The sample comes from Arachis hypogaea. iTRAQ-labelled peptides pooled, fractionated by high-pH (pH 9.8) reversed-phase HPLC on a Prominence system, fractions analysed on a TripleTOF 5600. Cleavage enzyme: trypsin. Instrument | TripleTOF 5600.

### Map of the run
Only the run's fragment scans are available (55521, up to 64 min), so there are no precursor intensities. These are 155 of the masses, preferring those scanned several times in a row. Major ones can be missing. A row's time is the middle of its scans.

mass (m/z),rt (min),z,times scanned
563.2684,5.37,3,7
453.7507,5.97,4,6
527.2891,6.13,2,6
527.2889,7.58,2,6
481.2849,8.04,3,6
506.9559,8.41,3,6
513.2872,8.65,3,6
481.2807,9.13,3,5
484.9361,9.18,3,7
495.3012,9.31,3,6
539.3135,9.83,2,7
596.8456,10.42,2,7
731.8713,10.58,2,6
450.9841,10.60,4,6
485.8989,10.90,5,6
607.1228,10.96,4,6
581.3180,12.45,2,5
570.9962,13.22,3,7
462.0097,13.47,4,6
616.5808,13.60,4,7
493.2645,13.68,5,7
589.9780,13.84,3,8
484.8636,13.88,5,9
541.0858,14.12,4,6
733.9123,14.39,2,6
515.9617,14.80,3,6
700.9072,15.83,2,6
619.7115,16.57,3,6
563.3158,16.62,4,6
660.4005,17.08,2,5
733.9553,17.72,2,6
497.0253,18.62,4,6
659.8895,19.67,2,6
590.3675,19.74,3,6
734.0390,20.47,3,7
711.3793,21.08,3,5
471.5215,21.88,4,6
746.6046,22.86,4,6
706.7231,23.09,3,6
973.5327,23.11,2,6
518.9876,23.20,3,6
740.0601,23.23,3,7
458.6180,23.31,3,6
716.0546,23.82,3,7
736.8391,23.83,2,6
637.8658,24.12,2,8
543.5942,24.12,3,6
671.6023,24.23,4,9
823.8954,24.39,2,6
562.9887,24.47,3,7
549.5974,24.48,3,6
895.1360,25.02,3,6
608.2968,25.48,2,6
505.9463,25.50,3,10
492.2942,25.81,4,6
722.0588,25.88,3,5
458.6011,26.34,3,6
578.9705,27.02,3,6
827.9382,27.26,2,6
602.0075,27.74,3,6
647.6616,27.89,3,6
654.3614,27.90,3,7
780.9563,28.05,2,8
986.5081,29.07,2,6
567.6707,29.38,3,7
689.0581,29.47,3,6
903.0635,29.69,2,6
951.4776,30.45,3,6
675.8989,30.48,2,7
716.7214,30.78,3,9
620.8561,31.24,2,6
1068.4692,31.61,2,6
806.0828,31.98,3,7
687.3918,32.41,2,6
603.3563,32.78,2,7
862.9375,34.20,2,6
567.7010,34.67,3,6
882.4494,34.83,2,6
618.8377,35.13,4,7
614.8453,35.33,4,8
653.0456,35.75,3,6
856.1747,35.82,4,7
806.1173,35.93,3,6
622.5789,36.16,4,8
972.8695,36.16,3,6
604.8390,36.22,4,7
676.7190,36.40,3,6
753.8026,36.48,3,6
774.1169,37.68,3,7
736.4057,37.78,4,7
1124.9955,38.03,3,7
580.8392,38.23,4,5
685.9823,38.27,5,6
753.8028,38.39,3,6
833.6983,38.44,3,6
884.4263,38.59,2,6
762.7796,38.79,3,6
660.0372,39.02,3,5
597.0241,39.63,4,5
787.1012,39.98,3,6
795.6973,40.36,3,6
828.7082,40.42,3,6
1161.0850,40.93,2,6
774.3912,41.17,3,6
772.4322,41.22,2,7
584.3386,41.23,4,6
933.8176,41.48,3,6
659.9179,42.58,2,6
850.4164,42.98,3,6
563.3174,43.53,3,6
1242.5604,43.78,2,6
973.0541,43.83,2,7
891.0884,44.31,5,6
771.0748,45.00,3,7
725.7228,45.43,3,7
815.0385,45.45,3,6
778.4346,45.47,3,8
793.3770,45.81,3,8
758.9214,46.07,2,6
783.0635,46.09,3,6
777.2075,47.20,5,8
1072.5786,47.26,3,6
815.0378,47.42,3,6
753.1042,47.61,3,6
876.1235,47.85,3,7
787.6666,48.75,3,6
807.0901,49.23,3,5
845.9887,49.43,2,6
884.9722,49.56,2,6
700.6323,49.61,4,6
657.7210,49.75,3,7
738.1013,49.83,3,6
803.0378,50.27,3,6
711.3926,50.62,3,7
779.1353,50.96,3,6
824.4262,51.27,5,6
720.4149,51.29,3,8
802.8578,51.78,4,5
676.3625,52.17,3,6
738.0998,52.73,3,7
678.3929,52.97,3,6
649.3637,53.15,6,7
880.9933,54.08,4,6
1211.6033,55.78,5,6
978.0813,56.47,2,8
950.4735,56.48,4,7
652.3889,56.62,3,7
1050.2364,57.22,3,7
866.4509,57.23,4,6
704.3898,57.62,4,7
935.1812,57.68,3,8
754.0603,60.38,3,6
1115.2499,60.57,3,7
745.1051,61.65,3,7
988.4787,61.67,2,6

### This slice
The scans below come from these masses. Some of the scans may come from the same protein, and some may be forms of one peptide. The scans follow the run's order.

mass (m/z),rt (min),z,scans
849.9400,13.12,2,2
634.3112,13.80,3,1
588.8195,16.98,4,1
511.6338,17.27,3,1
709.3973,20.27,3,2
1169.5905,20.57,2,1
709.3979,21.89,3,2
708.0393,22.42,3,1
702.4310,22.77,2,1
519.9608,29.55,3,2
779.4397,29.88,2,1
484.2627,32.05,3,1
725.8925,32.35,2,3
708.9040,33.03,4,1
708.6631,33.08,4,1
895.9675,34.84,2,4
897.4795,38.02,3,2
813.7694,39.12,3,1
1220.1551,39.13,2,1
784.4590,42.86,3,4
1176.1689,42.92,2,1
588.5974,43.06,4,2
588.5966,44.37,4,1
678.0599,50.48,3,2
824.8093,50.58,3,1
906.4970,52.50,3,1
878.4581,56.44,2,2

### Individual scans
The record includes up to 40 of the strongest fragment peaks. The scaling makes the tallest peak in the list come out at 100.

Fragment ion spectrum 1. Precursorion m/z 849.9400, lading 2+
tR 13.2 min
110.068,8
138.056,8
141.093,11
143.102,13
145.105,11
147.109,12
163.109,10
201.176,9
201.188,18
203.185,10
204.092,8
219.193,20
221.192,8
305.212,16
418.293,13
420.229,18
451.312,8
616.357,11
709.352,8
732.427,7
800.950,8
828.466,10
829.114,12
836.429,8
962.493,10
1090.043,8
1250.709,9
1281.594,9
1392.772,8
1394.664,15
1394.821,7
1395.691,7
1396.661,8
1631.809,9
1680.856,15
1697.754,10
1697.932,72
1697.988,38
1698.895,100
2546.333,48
Candidate peptides:
#1 (+304.21)-LGEQMVSTSEGTR: toss-up, 60%
From: dynamin GTPase (Ahy_B01g056286, A0A445AYL0), if the peptide is right
Peak identities: 305.212 = intact tag; 418.293 = b1; 1281.594 = y12; 732.427 = b4

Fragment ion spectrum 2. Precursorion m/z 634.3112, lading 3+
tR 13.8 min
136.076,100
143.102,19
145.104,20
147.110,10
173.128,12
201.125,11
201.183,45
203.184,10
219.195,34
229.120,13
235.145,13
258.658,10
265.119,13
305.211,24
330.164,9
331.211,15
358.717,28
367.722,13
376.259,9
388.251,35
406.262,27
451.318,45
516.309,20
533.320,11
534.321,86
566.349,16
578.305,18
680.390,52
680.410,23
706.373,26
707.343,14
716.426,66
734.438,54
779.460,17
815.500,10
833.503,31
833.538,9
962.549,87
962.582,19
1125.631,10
Candidate peptides:
#1 (+304.21)-ASDQMTGQAFNDVGR: very likely, 90%
From: Late embryogenesis abundant protein ECP63-like domain-containing protein (Ahy_A02g005565, A0A445E780)
Peak identities: 706.373 = b4; 305.211 = intact tag; 578.305 = b3; 331.211 = y3; 707.343 = y6

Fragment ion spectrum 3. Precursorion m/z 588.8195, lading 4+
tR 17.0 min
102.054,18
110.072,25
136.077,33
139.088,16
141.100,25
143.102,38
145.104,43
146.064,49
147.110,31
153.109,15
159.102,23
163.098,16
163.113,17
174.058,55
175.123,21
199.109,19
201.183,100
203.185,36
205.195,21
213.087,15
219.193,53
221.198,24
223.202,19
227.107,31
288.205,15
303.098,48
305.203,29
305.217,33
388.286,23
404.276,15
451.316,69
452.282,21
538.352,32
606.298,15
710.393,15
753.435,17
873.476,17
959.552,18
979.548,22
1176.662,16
Candidate peptides:
#1 (+42.01)-MELPNGGVTK(+304.21)PESQSK(+304.21): very likely, 90%
From: O-methyltransferase domain-containing protein (Ahy_B10g104423, A0A444X5Q8)
Peak identities: 451.316 = y1; 174.058 = b1; 146.064 = a1; 303.098 = b2; 538.352 = y2; 979.548 = y6; 102.054 = imm E; 753.435 = y4

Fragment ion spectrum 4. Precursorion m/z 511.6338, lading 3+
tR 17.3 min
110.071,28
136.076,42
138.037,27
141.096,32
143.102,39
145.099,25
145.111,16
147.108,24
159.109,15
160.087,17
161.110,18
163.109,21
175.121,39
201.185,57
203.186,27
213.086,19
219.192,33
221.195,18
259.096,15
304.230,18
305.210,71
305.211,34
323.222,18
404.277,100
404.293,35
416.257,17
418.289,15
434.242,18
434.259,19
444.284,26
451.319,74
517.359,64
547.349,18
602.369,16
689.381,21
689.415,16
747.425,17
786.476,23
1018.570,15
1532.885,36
Candidate peptides:
#1 (+304.21)-RIPDMTIINR: very likely, 90%
From: UDP-glucuronate decarboxylase (Ahy_A08g039409, A0A445BW80)
Peak identities: 175.121 = y1; 1532.885 = precursor; 305.211 = intact tag; 786.476 = b4; 747.425 = y6; 1018.570 = b6

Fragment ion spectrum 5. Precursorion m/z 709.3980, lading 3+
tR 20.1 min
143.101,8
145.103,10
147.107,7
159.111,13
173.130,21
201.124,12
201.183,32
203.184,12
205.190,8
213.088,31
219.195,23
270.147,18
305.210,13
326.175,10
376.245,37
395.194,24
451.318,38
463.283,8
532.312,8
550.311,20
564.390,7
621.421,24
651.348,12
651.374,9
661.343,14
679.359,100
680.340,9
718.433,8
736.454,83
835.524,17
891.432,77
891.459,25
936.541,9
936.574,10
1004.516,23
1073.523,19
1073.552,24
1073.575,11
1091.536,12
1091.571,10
Candidate peptides:
#1 (+304.21)-ASSEPDLSVTVN(+0.98)GLK(+304.21): near certain, 99%
From: dihydropyrimidine dehydrogenase (NADP(+)) (Ahy_A05g022739, A0A445D1B7)
Peak identities: 679.359 = b4; 736.454 = y4; 891.432 = b6; 451.318 = y1; 376.245 = b1; 213.088 = internal PD; 1073.552 = b8-H2O; 621.421 = y3; 1004.516 = b7; 173.130 = internal LS-CO; 550.311 = b3; 835.524 = y5; 661.343 = b4-H2O; 305.210 = intact tag; 201.124 = internal LS; 1091.536 = b8; 936.574 = y6; 463.283 = b2; 532.312 = b3-H2O

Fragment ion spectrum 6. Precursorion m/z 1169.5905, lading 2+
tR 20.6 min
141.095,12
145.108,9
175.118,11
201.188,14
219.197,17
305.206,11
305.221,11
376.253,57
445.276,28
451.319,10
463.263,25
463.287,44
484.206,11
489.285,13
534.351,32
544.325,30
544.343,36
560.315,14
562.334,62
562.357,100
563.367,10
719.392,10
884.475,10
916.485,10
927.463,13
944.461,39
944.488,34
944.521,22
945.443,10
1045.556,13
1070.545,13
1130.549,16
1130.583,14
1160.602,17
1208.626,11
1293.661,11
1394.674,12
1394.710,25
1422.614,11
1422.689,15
Candidate peptides:
#1 (+304.21)-ASVPEQEYWPEGTASQVR: near certain, 99%
From: Uncharacterized protein (Ahy_B10g100491, A0A444WWP9)
Peak identities: 562.357 = b3; 376.253 = b1; 463.287 = b2; 544.343 = b3-H2O; 944.488 = y9; 534.351 = a3; 445.276 = b2-H2O; 1160.602 = precursor-H2O^2; 1130.549 = y10; 1422.689 = y12; 560.315 = y5; 927.463 = y9-NH3; 489.285 = y4; 1045.556 = b7; 1394.674 = b9; 484.206 = internal PEQE; 175.118 = y1; 1208.626 = b8

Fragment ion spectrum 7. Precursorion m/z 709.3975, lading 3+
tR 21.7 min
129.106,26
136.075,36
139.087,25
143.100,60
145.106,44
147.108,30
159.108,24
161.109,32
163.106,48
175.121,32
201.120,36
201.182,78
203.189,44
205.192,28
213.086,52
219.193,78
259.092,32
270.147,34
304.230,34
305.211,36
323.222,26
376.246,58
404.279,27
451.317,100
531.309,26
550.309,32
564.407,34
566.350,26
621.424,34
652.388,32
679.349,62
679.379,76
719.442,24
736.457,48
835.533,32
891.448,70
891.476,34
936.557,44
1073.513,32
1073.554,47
Same precursor as scan 5, but 2 min later. Shared peaks include that scan's b3, b4, b6, y1, y3, y4, y5 and y6.
Candidate peptides:
#1 (+304.21)-ASSEPDLSVTVN(+0.98)GLK(+304.21): near certain, 99%
From: dihydropyrimidine dehydrogenase (NADP(+)) (Ahy_A05g022739, A0A445D1B7)
Peak identities: 451.317 = y1; 891.448 = b6; 679.349 = b4; 376.246 = b1; 736.457 = y4; 1073.554 = b8-H2O; 936.557 = y6; 305.211 = intact tag; 621.424 = y3; 564.407 = y2; 835.533 = y5; 550.309 = b3

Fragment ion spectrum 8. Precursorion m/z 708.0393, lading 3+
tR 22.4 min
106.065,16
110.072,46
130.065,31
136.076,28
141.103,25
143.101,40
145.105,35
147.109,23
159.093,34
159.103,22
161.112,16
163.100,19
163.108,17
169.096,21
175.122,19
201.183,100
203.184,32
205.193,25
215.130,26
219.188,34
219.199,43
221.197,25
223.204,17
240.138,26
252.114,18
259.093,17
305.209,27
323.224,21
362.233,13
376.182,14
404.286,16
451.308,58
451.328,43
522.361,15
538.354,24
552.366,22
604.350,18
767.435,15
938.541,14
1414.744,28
Candidate peptides:
#1 (+304.21)-GMAM(+15.99)TSEIQSDLSK(+304.21): long shot, 35%
#2 (+304.21)-GM(+15.99)AMTSEIQSDLSK(+304.21): long shot, 15%
Too few site-determining ions to place the modification firmly.
From: J domain-containing protein (Ahy_A05g024565, A0A445D6P8), if the peptide is right
Peak identities (first sequence): 538.354 = y2; 362.233 = b1

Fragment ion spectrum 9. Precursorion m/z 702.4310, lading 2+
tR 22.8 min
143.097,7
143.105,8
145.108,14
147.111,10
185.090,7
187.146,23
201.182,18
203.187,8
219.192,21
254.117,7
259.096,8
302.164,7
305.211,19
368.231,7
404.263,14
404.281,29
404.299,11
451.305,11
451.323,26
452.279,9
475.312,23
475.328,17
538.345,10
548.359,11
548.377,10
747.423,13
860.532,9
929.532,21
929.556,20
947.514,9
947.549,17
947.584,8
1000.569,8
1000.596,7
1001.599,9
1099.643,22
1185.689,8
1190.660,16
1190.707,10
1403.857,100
Candidate peptides:
#1 (+304.21)-VAPFFSK(+304.21): very likely, 95%
From: Nicalin (Ahy_B03g068667, A0A445AAF9)
Peak identities: 404.281 = b1; 451.323 = y1; 475.312 = b2; 929.532 = y5; 305.211 = intact tag; 538.345 = y2; 1000.569 = y6

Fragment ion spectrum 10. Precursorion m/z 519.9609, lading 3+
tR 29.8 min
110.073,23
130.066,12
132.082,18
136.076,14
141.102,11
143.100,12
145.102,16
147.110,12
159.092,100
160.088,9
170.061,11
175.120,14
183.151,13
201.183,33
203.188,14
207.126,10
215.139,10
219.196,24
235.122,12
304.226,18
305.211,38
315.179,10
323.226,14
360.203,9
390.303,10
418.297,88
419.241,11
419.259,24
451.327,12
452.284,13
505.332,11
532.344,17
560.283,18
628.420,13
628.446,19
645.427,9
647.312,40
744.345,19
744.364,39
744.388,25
Candidate peptides:
#1 (+304.21)-LPLWPSAENAR: near certain, 99%
From: fructokinase (Ahy_A07g032155, A0A445C634)
Peak identities: 159.092 = imm W; 418.297 = b1; 647.312 = y6; 744.364 = y7; 628.446 = b3; 560.283 = y5; 175.120 = y1; 390.303 = a1; 360.203 = y3

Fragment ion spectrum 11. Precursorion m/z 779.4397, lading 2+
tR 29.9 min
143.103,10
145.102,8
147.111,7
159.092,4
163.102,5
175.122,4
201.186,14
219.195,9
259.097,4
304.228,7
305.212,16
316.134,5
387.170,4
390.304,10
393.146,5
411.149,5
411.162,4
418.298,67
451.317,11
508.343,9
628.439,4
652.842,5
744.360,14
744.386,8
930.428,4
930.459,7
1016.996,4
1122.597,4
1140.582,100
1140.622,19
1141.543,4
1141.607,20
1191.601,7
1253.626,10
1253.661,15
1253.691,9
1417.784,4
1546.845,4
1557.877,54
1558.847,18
The same neutral mass as scan 10, in a different charge state and at about the same time. Recurring here: that scan's b1, b3, y1 and y7.
Candidate peptides:
#1 (+304.21)-LPLWPSAENAR: very likely, 90%
From: fructokinase (Ahy_A07g032155, A0A445C634)
Peak identities: 1140.582 = y10; 418.298 = b1; 1557.877 = precursor; 305.212 = intact tag; 744.360 = y7; 390.304 = a1; 159.092 = imm W; 930.428 = y8; 628.439 = b3; 175.122 = y1

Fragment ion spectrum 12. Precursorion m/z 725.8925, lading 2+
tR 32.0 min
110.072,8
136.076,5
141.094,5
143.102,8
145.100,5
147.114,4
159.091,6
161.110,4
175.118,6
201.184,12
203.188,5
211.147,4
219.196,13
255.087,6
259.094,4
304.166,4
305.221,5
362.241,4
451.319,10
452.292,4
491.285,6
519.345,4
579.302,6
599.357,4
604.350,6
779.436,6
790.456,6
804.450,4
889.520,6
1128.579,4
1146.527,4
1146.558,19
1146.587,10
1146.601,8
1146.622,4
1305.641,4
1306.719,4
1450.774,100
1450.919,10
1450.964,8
Candidate peptides:
#1 (+304.21)-GELWVWGSGR: very likely, 90%
From: RCC1-like domain-containing protein (Ahy_Scaffold1g106750, A0A444WRX0)
Peak identities: 175.118 = y1; 889.520 = b5; 790.456 = b4; 491.285 = b2; 159.091 = imm W; 362.241 = b1

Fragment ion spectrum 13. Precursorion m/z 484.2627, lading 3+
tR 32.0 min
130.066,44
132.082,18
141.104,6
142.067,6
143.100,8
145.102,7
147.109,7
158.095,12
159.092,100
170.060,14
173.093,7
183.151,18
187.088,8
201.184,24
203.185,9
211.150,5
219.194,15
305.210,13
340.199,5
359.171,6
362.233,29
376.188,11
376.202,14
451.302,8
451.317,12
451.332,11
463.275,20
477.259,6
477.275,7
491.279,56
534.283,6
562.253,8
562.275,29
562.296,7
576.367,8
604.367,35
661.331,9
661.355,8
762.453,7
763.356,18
Candidate peptides:
#1 (+304.21)-GELWVWGSGR: near certain, 99%
From: RCC1-like domain-containing protein (Ahy_Scaffold1g106750, A0A444WRX0)
Peak identities: 159.092 = imm W; 491.279 = b2; 604.367 = b3; 362.233 = b1; 562.275 = y5; 463.275 = a2; 158.095 = y1-NH3; 376.188 = y4; 661.331 = y6; 576.367 = a3; 359.171 = y4-NH3

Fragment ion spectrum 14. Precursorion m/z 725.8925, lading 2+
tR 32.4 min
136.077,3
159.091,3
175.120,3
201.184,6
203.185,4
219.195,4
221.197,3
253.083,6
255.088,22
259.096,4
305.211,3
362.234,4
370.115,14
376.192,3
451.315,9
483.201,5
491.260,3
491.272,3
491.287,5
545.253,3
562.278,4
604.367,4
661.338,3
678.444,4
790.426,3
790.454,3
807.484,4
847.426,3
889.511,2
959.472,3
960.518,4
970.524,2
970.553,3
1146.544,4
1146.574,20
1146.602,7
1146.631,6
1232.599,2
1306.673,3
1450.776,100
The same precursor as scan 12 and at about the same time. Recurring here: that scan's b1, b5 and y1.
Candidate peptides:
#1 (+304.21)-GELWVWGSGR: very likely, 90%
From: RCC1-like domain-containing protein (Ahy_Scaffold1g106750, A0A444WRX0)
Peak identities: 1450.776 = precursor; 960.518 = y8; 604.367 = b3; 362.234 = b1; 562.278 = y5; 159.091 = imm W; 847.426 = y7; 661.338 = y6; 305.211 = intact tag; 175.120 = y1; 545.253 = y5-NH3; 790.426 = b4; 376.192 = y4; 491.272 = b2; 889.511 = b5

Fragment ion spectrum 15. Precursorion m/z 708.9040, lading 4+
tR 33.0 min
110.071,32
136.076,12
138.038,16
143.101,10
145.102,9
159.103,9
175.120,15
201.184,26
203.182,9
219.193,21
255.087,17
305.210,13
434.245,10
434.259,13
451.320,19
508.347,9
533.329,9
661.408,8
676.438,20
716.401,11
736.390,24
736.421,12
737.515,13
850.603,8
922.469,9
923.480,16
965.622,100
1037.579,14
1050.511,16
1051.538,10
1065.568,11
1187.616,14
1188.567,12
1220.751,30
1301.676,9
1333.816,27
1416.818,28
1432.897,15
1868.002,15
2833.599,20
Candidate peptides:
#1 (+304.21)-K(+304.21)LDPSAIVVLHQ(+0.98)ADVGEYLR: likely, 75%
#2 (+304.21)-K(+304.21)LDPSAIVVLHQADVGEYLR as its M+1 isotope: long shot, 5%
The extra dalton could be deamidation or an isotope peak.
From: 60S ribosome subunit biogenesis protein NIP7 homolog (Ahy_A04g017394, A0A444WN65), if the peptide is right
Peak identities (first sequence): 965.622 = b3; 110.071 = imm H; 1220.751 = b6; 1416.818 = precursor^2; 1333.816 = b7; 736.390 = y6; 1868.002 = y17; 175.120 = y1; 1432.897 = b8; 737.515 = b1; 1188.567 = y10; 136.076 = imm Y; 434.245 = y3-NH3; 922.469 = y8; 850.603 = b2; 661.408 = b13^3

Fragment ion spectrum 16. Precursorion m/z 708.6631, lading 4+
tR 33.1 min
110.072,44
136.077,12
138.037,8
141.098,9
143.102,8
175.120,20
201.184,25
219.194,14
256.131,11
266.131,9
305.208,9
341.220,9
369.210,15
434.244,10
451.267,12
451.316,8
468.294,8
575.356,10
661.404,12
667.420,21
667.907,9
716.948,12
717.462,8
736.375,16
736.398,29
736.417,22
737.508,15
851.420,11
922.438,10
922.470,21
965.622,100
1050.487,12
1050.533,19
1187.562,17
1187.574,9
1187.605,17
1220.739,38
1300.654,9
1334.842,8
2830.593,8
Candidate peptides:
#1 (+304.21)-K(+304.21)LDPSAIVVLHQADVGEYLR: near certain, 99%
From: 60S ribosome subunit biogenesis protein NIP7 homolog (Ahy_A04g017394, A0A444WN65)
Peak identities: 965.622 = b3; 110.072 = imm H; 1220.739 = b6; 736.398 = y6; 922.470 = y8; 667.420 = b7^2; 175.120 = y1; 1050.533 = y9; 737.508 = b1; 369.210 = internal PSAI; 136.077 = imm Y; 716.948 = b8^2; 451.267 = y3; 256.131 = internal PSA; 851.420 = y7; 575.356 = b5^2; 434.244 = y3-NH3; 1187.574 = y10; 1300.654 = y11

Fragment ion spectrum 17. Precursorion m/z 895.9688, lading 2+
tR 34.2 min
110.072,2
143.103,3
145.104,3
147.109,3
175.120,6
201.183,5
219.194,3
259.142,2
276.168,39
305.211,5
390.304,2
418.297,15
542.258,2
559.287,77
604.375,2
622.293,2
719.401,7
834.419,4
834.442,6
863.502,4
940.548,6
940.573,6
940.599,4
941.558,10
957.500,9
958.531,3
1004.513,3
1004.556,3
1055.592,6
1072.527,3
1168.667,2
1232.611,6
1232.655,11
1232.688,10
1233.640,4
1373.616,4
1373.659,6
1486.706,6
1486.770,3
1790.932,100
Candidate peptides:
#1 (+304.21)-LWDDGIIDPADTR: near certain, 99%
From: methylcrotonoyl-CoA carboxylase (Ahy_B10g103347, A0A444X3D6)
Peak identities: 1790.932 = precursor; 559.287 = y5; 276.168 = y2; 418.297 = b1; 1232.655 = b8; 957.500 = y9; 719.401 = b3; 175.120 = y1; 305.211 = intact tag; 1373.616 = y12; 834.419 = b4; 1072.527 = y10; 604.375 = b2; 542.258 = y5-NH3; 259.142 = y2-NH3; 390.304 = a1

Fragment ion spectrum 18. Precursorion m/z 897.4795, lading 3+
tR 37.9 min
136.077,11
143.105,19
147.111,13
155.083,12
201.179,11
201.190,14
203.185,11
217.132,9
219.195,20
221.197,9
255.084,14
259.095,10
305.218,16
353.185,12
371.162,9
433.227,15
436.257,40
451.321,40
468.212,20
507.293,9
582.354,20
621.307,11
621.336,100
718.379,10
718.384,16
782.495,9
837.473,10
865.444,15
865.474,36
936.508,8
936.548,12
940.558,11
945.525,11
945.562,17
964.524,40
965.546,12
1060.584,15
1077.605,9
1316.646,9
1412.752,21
Candidate peptides:
#1 (+304.21)-MANPFVIGSGPPGTN(+0.98)YTVMK(+304.21): very likely, 85%
#2 (+304.21)-MANPFVIGSGPPGTNYTVMK(+304.21) as its M+1 isotope: long shot, 5%
The extra dalton could be deamidation or an isotope peak.
From: dihydropyrimidine dehydrogenase (NADP(+)) (Ahy_A05g022739, A0A445D1B7)
Peak identities (first sequence): 621.336 = b3; 451.321 = y1; 436.257 = b1; 964.524 = b6; 1412.752 = y10; 468.212 = internal PPGTN(+0.98); 582.354 = y2; 718.384 = b4; 1060.584 = y6; 865.444 = b5; 353.185 = internal PPGT; 155.083 = internal GP; 945.525 = y5; 136.077 = imm Y; 507.293 = b2; 1077.605 = b7

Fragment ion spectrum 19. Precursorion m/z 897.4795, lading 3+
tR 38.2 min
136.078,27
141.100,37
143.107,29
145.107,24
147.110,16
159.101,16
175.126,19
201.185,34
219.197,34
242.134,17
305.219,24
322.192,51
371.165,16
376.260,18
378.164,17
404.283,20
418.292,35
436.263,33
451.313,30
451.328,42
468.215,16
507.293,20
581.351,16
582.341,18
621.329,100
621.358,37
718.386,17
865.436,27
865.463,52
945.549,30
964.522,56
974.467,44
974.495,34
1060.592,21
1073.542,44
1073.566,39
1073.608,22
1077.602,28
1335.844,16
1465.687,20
The same precursor as scan 18 and at about the same time. The peaks in common include that scan's b2, b3, b4, b5, b6, b7 and y1.
Candidate peptides:
#1 (+304.21)-MANPFVIGSGPPGTN(+0.98)YTVMK(+304.21): toss-up, 55%
#2 (+304.21)-MANPFVIGSGPPGTNYTVMK(+304.21) as its M+1 isotope: long shot, 30%
The extra dalton could be deamidation or an isotope peak.
From: dihydropyrimidine dehydrogenase (NADP(+)) (Ahy_A05g022739, A0A445D1B7)
Peak identities (first sequence): 621.329 = b3; 964.522 = b6; 865.463 = b5; 451.313 = y1; 945.549 = y5; 1077.602 = b7; 136.078 = imm Y; 1060.592 = b7-NH3; 507.293 = b2; 718.386 = b4

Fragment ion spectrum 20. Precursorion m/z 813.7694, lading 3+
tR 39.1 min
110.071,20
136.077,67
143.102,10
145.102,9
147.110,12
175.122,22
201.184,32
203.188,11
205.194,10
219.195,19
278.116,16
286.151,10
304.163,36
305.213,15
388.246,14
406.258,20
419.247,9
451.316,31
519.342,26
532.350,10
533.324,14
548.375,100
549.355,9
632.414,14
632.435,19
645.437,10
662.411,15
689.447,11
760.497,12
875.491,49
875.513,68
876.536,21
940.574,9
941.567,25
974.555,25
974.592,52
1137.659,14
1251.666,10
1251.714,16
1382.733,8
Candidate peptides:
#1 (+304.21)-TLLGADVYNMTMYNPK(+304.21): near certain, 99%
From: O-methyltransferase domain-containing protein (Ahy_B10g104423, A0A444X5Q8)
Peak identities: 548.375 = y2; 875.513 = b6; 136.077 = imm Y; 974.592 = b7; 451.316 = y1; 519.342 = b2; 406.258 = b1; 632.435 = b3; 305.213 = intact tag; 662.411 = y3; 1137.659 = b8; 760.497 = b5; 689.447 = b4; 1251.666 = b9; 1382.733 = b10

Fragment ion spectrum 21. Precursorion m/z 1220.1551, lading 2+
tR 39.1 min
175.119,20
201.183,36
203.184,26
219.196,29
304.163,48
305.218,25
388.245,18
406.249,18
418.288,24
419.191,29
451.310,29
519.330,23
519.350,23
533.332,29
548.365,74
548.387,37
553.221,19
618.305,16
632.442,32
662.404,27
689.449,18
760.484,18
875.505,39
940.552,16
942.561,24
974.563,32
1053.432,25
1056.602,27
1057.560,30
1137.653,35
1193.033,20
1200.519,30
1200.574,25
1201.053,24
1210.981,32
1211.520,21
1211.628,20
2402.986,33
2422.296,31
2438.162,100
The same neutral mass as scan 20, in a different charge state and at about the same time. The peaks in common include scan 20's b2, b4, b5, b6, b8, y1, y2 and y3.
Candidate peptides:
#1 (+304.21)-TLLGADVYNMTMYNPK(+304.21): near certain, 99%
From: O-methyltransferase domain-containing protein (Ahy_B10g104423, A0A444X5Q8)
Peak identities: 548.365 = y2; 875.505 = b6; 1137.653 = b8; 974.563 = b7; 1057.560 = y6; 451.310 = y1; 662.404 = y3; 519.350 = b2; 1211.628 = precursor-NH3^2; 689.449 = b4; 760.484 = b5

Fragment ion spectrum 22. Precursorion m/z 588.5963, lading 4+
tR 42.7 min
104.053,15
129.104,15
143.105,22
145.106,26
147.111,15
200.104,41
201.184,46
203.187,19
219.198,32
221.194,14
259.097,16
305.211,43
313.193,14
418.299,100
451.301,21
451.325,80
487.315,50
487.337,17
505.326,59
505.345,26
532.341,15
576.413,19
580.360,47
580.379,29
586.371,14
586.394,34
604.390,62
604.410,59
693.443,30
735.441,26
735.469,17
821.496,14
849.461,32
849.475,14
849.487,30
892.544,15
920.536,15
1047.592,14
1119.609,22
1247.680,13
Candidate peptides:
#1 (+304.21)-ISVMGGAQAAGVLAQIEK(+304.21): near certain, 99%
From: methylcrotonoyl-CoA carboxylase (Ahy_B10g103347, A0A444X3D6)
Peak identities: 418.299 = b1; 451.325 = y1; 604.390 = b3; 505.326 = b2; 487.315 = b2-H2O; 580.360 = y2; 305.211 = intact tag; 200.104 = internal AQ; 586.394 = b3-H2O; 693.443 = y3; 735.441 = b4; 1119.609 = b9; 576.413 = a3; 920.536 = b7; 104.053 = imm M; 892.544 = y5; 821.496 = y4; 849.475 = b6; 1247.680 = b11

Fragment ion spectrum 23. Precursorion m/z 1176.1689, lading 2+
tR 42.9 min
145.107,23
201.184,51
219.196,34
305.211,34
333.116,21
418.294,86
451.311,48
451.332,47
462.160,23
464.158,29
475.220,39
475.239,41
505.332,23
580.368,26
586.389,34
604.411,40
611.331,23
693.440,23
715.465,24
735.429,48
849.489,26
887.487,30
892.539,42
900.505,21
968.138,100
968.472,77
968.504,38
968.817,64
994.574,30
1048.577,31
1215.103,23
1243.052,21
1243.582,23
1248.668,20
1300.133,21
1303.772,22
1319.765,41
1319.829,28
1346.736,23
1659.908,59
The same neutral mass as scan 22, at another charge and at about the same time. The peaks in common include scan 22's b1, b2, b4, b6, y2, y3 and y5.
Candidate peptides:
#1 (+304.21)-ISVMGGAQAAGVLAQIEK(+304.21): very likely, 90%
From: methylcrotonoyl-CoA carboxylase (Ahy_B10g103347, A0A444X3D6)
Peak identities: 418.294 = b1; 735.429 = b4; 451.311 = y1; 892.539 = y5; 305.211 = intact tag; 586.389 = b3-H2O; 1048.577 = b8; 849.489 = b6; 580.368 = y2; 1346.736 = b12; 693.440 = y3; 505.332 = b2; 1303.772 = y10

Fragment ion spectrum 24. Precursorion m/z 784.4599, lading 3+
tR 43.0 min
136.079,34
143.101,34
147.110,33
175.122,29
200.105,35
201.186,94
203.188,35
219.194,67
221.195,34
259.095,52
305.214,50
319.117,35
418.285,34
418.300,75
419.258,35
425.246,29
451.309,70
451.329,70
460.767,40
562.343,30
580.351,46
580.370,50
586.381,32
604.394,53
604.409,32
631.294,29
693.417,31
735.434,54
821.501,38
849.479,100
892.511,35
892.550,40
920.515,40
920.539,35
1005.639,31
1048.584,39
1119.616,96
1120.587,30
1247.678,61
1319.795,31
Same neutral mass as scan 22, at another charge and at about the same time. Shared peaks include scan 22's b4, b6, b7, b9, b11, y2, y4 and y5.
Candidate peptides:
#1 (+304.21)-ISVMGGAQAAGVLAQIEK(+304.21): near certain, 99%
From: methylcrotonoyl-CoA carboxylase (Ahy_B10g103347, A0A444X3D6)
Peak identities: 849.479 = b6; 1119.616 = b9; 418.300 = b1; 1247.678 = b11; 735.434 = b4; 604.394 = b3; 305.214 = intact tag; 580.370 = y2; 892.550 = y5; 920.515 = b7; 1048.584 = b8; 821.501 = y4; 200.105 = internal AQ; 586.381 = b3-H2O; 1005.639 = y6; 562.343 = y2-H2O

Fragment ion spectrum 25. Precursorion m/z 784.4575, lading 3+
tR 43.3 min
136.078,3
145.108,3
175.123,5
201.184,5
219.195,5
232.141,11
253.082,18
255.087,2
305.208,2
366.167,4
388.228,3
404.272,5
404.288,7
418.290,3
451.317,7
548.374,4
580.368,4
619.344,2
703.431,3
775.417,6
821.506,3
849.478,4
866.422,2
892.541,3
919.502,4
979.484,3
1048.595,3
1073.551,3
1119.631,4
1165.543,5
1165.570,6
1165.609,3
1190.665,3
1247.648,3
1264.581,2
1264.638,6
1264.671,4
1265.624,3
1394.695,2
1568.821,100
The same neutral mass as scan 22, in a different charge state. The peaks in common include scan 22's b1, b6, b9, y1, y2, y4 and y5.
Candidate peptides:
#1 (+304.21)-ISVMGGAQAAGVLAQIEK(+304.21): very likely, 90%
From: methylcrotonoyl-CoA carboxylase (Ahy_B10g103347, A0A444X3D6)
Peak identities: 451.317 = y1; 580.368 = y2; 849.478 = b6; 1119.631 = b9; 892.541 = y5; 418.290 = b1; 821.506 = y4; 1190.665 = b10; 1247.648 = b11; 1048.595 = b8

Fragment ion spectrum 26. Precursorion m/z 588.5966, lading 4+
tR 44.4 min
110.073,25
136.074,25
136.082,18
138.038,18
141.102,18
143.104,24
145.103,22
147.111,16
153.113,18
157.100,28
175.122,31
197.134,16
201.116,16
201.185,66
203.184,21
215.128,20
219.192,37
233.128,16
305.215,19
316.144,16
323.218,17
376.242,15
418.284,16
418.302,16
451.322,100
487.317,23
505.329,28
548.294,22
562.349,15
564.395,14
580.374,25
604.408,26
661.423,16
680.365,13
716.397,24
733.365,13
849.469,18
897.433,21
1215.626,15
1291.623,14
The same neutral mass as scan 24, in a different charge state. The peaks in common include scan 24's b1, b3, b6 and y2.
Candidate peptides:
#1 (+304.21)-ISVMGGAQAAGVLAQIEK(+304.21): very likely, 90%
From: methylcrotonoyl-CoA carboxylase (Ahy_B10g103347, A0A444X3D6)
Peak identities: 451.322 = y1; 505.329 = b2; 604.408 = b3; 580.374 = y2; 487.317 = b2-H2O; 305.215 = intact tag; 849.469 = b6; 418.302 = b1; 562.349 = y2-H2O

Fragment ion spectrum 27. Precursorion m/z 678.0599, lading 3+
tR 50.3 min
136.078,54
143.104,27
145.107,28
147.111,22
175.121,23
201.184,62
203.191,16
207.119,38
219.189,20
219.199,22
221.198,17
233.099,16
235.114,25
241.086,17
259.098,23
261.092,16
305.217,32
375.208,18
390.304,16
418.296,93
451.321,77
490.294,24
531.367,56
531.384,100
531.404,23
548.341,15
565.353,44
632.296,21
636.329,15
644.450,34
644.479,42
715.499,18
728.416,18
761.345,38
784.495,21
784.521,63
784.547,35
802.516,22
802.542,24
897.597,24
Candidate peptides:
#1 (+304.21)-ILIASIMEEYNK(+304.21): near certain, 99%
From: dihydropyrimidine dehydrogenase (NADP(+)) (Ahy_A05g022739, A0A445D1B7)
Peak identities: 531.384 = b2; 418.296 = b1; 451.321 = y1; 784.521 = b5-H2O; 136.078 = imm Y; 565.353 = y2; 802.542 = b5; 897.597 = b6-H2O; 715.499 = b4; 728.416 = y3; 390.304 = a1; 261.092 = internal ME; 548.341 = y2-NH3

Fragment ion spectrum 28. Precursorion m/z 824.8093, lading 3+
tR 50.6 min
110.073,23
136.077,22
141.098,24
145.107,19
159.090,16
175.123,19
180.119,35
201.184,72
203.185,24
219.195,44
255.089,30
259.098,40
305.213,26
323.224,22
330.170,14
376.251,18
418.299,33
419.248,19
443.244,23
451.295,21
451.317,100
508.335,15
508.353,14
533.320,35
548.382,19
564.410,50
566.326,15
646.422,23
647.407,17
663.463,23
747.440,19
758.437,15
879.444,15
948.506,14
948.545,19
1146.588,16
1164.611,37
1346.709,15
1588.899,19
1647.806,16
Candidate peptides:
#1 (+304.21)-IDLTSNSEISAINFVLK(+304.21): very likely, 90%
From: alpha-amylase (Ahy_B03g062616, A0A444ZUQ8)
Peak identities: 451.317 = y1; 564.410 = y2; 1164.611 = b8; 533.320 = b2; 418.299 = b1; 305.213 = intact tag; 646.422 = b3; 663.463 = y3; 948.545 = b6; 1146.588 = b8-H2O; 1346.709 = b10-H2O; 330.170 = internal DLT

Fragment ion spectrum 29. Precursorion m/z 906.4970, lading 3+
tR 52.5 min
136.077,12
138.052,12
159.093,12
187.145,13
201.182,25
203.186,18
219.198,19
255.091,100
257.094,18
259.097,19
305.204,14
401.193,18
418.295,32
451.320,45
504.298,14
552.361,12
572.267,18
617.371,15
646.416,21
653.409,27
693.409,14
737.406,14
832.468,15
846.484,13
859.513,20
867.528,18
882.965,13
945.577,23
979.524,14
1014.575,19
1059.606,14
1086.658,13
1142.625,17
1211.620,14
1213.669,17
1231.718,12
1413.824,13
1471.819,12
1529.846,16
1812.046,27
Candidate peptides:
#1 (+304.21)-IIDWINATN(+0.98)GTAGAFDVTTK(+304.21): likely, 65%
#2 (+304.21)-IIDWINATNGTAGAFDVTTK(+304.21) as its M+1 isotope: long shot, 20%
The extra dalton could be deamidation or an isotope peak.
From: alpha-amylase (Ahy_B03g062616, A0A444ZUQ8)
Peak identities (first sequence): 451.320 = y1; 418.295 = b1; 653.409 = y3; 945.577 = b5; 646.416 = b3; 1014.575 = y6; 1213.669 = y9; 1142.625 = y8; 1059.606 = b6; 159.093 = imm W; 552.361 = y2; 1231.718 = b8

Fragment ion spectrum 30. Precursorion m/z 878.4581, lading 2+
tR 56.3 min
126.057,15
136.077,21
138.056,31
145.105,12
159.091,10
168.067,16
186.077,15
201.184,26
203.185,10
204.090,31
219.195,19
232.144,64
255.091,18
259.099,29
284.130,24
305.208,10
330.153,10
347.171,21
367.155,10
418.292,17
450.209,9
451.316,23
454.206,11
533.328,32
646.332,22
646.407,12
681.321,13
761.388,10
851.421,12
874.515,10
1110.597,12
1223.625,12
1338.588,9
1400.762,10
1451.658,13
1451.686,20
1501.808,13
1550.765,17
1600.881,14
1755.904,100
Candidate peptides:
#1 (+304.21)-IDLWYDWIN(+0.98)GR: near certain, 99%
From: Transferring glycosyl group transferase (Ahy_B08g089077, A0A444XXJ7)
Peak identities: 1755.904 = precursor; 232.144 = y2; 533.328 = b2; 646.332 = y5; 347.171 = y3; 136.077 = imm Y; 418.292 = b1; 646.407 = b3; 1110.597 = b6; 454.206 = y7-NH3^2; 159.091 = imm W; 1338.588 = y10

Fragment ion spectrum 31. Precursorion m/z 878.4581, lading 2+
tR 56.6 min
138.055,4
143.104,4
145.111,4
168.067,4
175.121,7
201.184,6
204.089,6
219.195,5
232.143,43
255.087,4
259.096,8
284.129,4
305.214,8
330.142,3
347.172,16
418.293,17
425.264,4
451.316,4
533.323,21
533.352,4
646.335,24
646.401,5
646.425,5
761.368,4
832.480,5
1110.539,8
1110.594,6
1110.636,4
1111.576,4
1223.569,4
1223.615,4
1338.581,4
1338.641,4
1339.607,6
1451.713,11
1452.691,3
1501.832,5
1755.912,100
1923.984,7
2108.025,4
The same precursor as scan 30 and at about the same time. Shared peaks include scan 30's b1, b2, b3, b6, y2, y3 and y5.
Candidate peptides:
#1 (+304.21)-IDLWYDWIN(+0.98)GR: near certain, 99%
From: Transferring glycosyl group transferase (Ahy_B08g089077, A0A444XXJ7)
Peak identities: 1755.912 = precursor; 232.143 = y2; 646.335 = y5; 533.323 = b2; 418.293 = b1; 347.172 = y3; 305.214 = intact tag; 175.121 = y1; 1110.594 = b6; 832.480 = b4; 646.401 = b3; 761.368 = y6; 1338.641 = y10; 1223.569 = y9; 330.142 = y3-NH3

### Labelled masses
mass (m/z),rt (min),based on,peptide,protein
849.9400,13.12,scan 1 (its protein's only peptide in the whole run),(+304.21)-LGEQMVSTSEGTR (uncertain),"dynamin GTPase (A0A445AYL0), if the peptide is right (rests on one peptide)"
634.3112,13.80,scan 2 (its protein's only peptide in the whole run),(+304.21)-ASDQMTGQAFNDVGR,Late embryogenesis abundant protein ECP63-like domain-containing protein (A0A445E780) (rests on one peptide)
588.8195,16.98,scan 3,(+42.01)-MELPNGGVTK(+304.21)PESQSK(+304.21),O-methyltransferase domain-containing protein (A0A444X5Q8)
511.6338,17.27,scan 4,(+304.21)-RIPDMTIINR,UDP-glucuronate decarboxylase (A0A445BW80)
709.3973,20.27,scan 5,(+304.21)-ASSEPDLSVTVN(+0.98)GLK(+304.21),dihydropyrimidine dehydrogenase (NADP(+)) (A0A445D1B7)
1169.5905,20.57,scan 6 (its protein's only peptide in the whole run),(+304.21)-ASVPEQEYWPEGTASQVR,Uncharacterized protein (A0A444WWP9) (rests on one peptide)
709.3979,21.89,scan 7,(+304.21)-ASSEPDLSVTVN(+0.98)GLK(+304.21),dihydropyrimidine dehydrogenase (NADP(+)) (A0A445D1B7)
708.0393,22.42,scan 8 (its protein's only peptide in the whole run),(+304.21)-GMAM(+15.99)TSEIQSDLSK(+304.21) (only a guess),"J domain-containing protein (A0A445D6P8), if the peptide is right (rests on one peptide)"
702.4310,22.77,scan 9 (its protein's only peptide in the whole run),(+304.21)-VAPFFSK(+304.21),Nicalin (A0A445AAF9) (rests on one peptide)
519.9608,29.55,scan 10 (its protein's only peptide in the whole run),(+304.21)-LPLWPSAENAR,fructokinase (A0A445C634) (rests on one peptide)
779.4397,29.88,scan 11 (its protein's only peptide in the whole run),(+304.21)-LPLWPSAENAR,fructokinase (A0A445C634) (rests on one peptide)
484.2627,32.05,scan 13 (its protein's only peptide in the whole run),(+304.21)-GELWVWGSGR,RCC1-like domain-containing protein (A0A444WRX0) (rests on one peptide)
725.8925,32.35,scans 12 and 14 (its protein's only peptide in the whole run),(+304.21)-GELWVWGSGR,RCC1-like domain-containing protein (A0A444WRX0) (rests on one peptide)
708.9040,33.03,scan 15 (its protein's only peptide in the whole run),(+304.21)-K(+304.21)LDPSAIVVLHQ(+0.98)ADVGEYLR (uncertain),"60S ribosome subunit biogenesis protein NIP7 homolog (A0A444WN65), if the peptide is right (rests on one peptide)"
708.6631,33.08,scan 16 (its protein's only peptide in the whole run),(+304.21)-K(+304.21)LDPSAIVVLHQADVGEYLR,60S ribosome subunit biogenesis protein NIP7 homolog (A0A444WN65) (rests on one peptide)
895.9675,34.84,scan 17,(+304.21)-LWDDGIIDPADTR,methylcrotonoyl-CoA carboxylase (A0A444X3D6)
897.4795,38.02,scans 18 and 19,(+304.21)-MANPFVIGSGPPGTN(+0.98)YTVMK(+304.21),dihydropyrimidine dehydrogenase (NADP(+)) (A0A445D1B7)
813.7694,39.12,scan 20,(+304.21)-TLLGADVYNMTMYNPK(+304.21),O-methyltransferase domain-containing protein (A0A444X5Q8)
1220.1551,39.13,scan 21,(+304.21)-TLLGADVYNMTMYNPK(+304.21),O-methyltransferase domain-containing protein (A0A444X5Q8)
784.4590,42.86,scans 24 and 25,(+304.21)-ISVMGGAQAAGVLAQIEK(+304.21),methylcrotonoyl-CoA carboxylase (A0A444X3D6)
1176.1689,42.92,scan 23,(+304.21)-ISVMGGAQAAGVLAQIEK(+304.21),methylcrotonoyl-CoA carboxylase (A0A444X3D6)
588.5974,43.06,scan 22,(+304.21)-ISVMGGAQAAGVLAQIEK(+304.21),methylcrotonoyl-CoA carboxylase (A0A444X3D6)
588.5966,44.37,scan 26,(+304.21)-ISVMGGAQAAGVLAQIEK(+304.21),methylcrotonoyl-CoA carboxylase (A0A444X3D6)
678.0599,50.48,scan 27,(+304.21)-ILIASIMEEYNK(+304.21),dihydropyrimidine dehydrogenase (NADP(+)) (A0A445D1B7)
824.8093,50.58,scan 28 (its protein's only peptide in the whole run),(+304.21)-IDLTSNSEISAINFVLK(+304.21),alpha-amylase (A0A444ZUQ8) (rests on one peptide)
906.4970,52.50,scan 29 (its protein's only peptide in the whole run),(+304.21)-IIDWINATN(+0.98)GTAGAFDVTTK(+304.21) (uncertain),alpha-amylase (A0A444ZUQ8) (rests on one peptide)
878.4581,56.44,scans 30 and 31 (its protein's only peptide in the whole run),(+304.21)-IDLWYDWIN(+0.98)GR,Transferring glycosyl group transferase (A0A444XXJ7) (rests on one peptide)

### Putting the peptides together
- Scans 3, 20 and 21: 2 peptides of O-methyltransferase domain-containing protein (Ahy_B10g104423, A0A444X5Q8). These scans cover residues 1-16 and 335-350 of its 387 residues.
- Scans 5, 7, 18, 19 and 27: 3 peptides of dihydropyrimidine dehydrogenase (NADP(+)) (Ahy_A05g022739, A0A445D1B7). These scans cover residues 47-81 and 157-168 of its 428 residues.
- Scans 17, 22, 23, 24, 25 and 26: 2 peptides of methylcrotonoyl-CoA carboxylase (Ahy_B10g103347, A0A444X3D6). These scans cover residues 502-519 and 558-570 of its 595 residues.
- Scans 28 and 29: 2 peptides of alpha-amylase (Ahy_B03g062616, A0A444ZUQ8). These scans cover residues 185-201 and 747-766 of its 920 residues.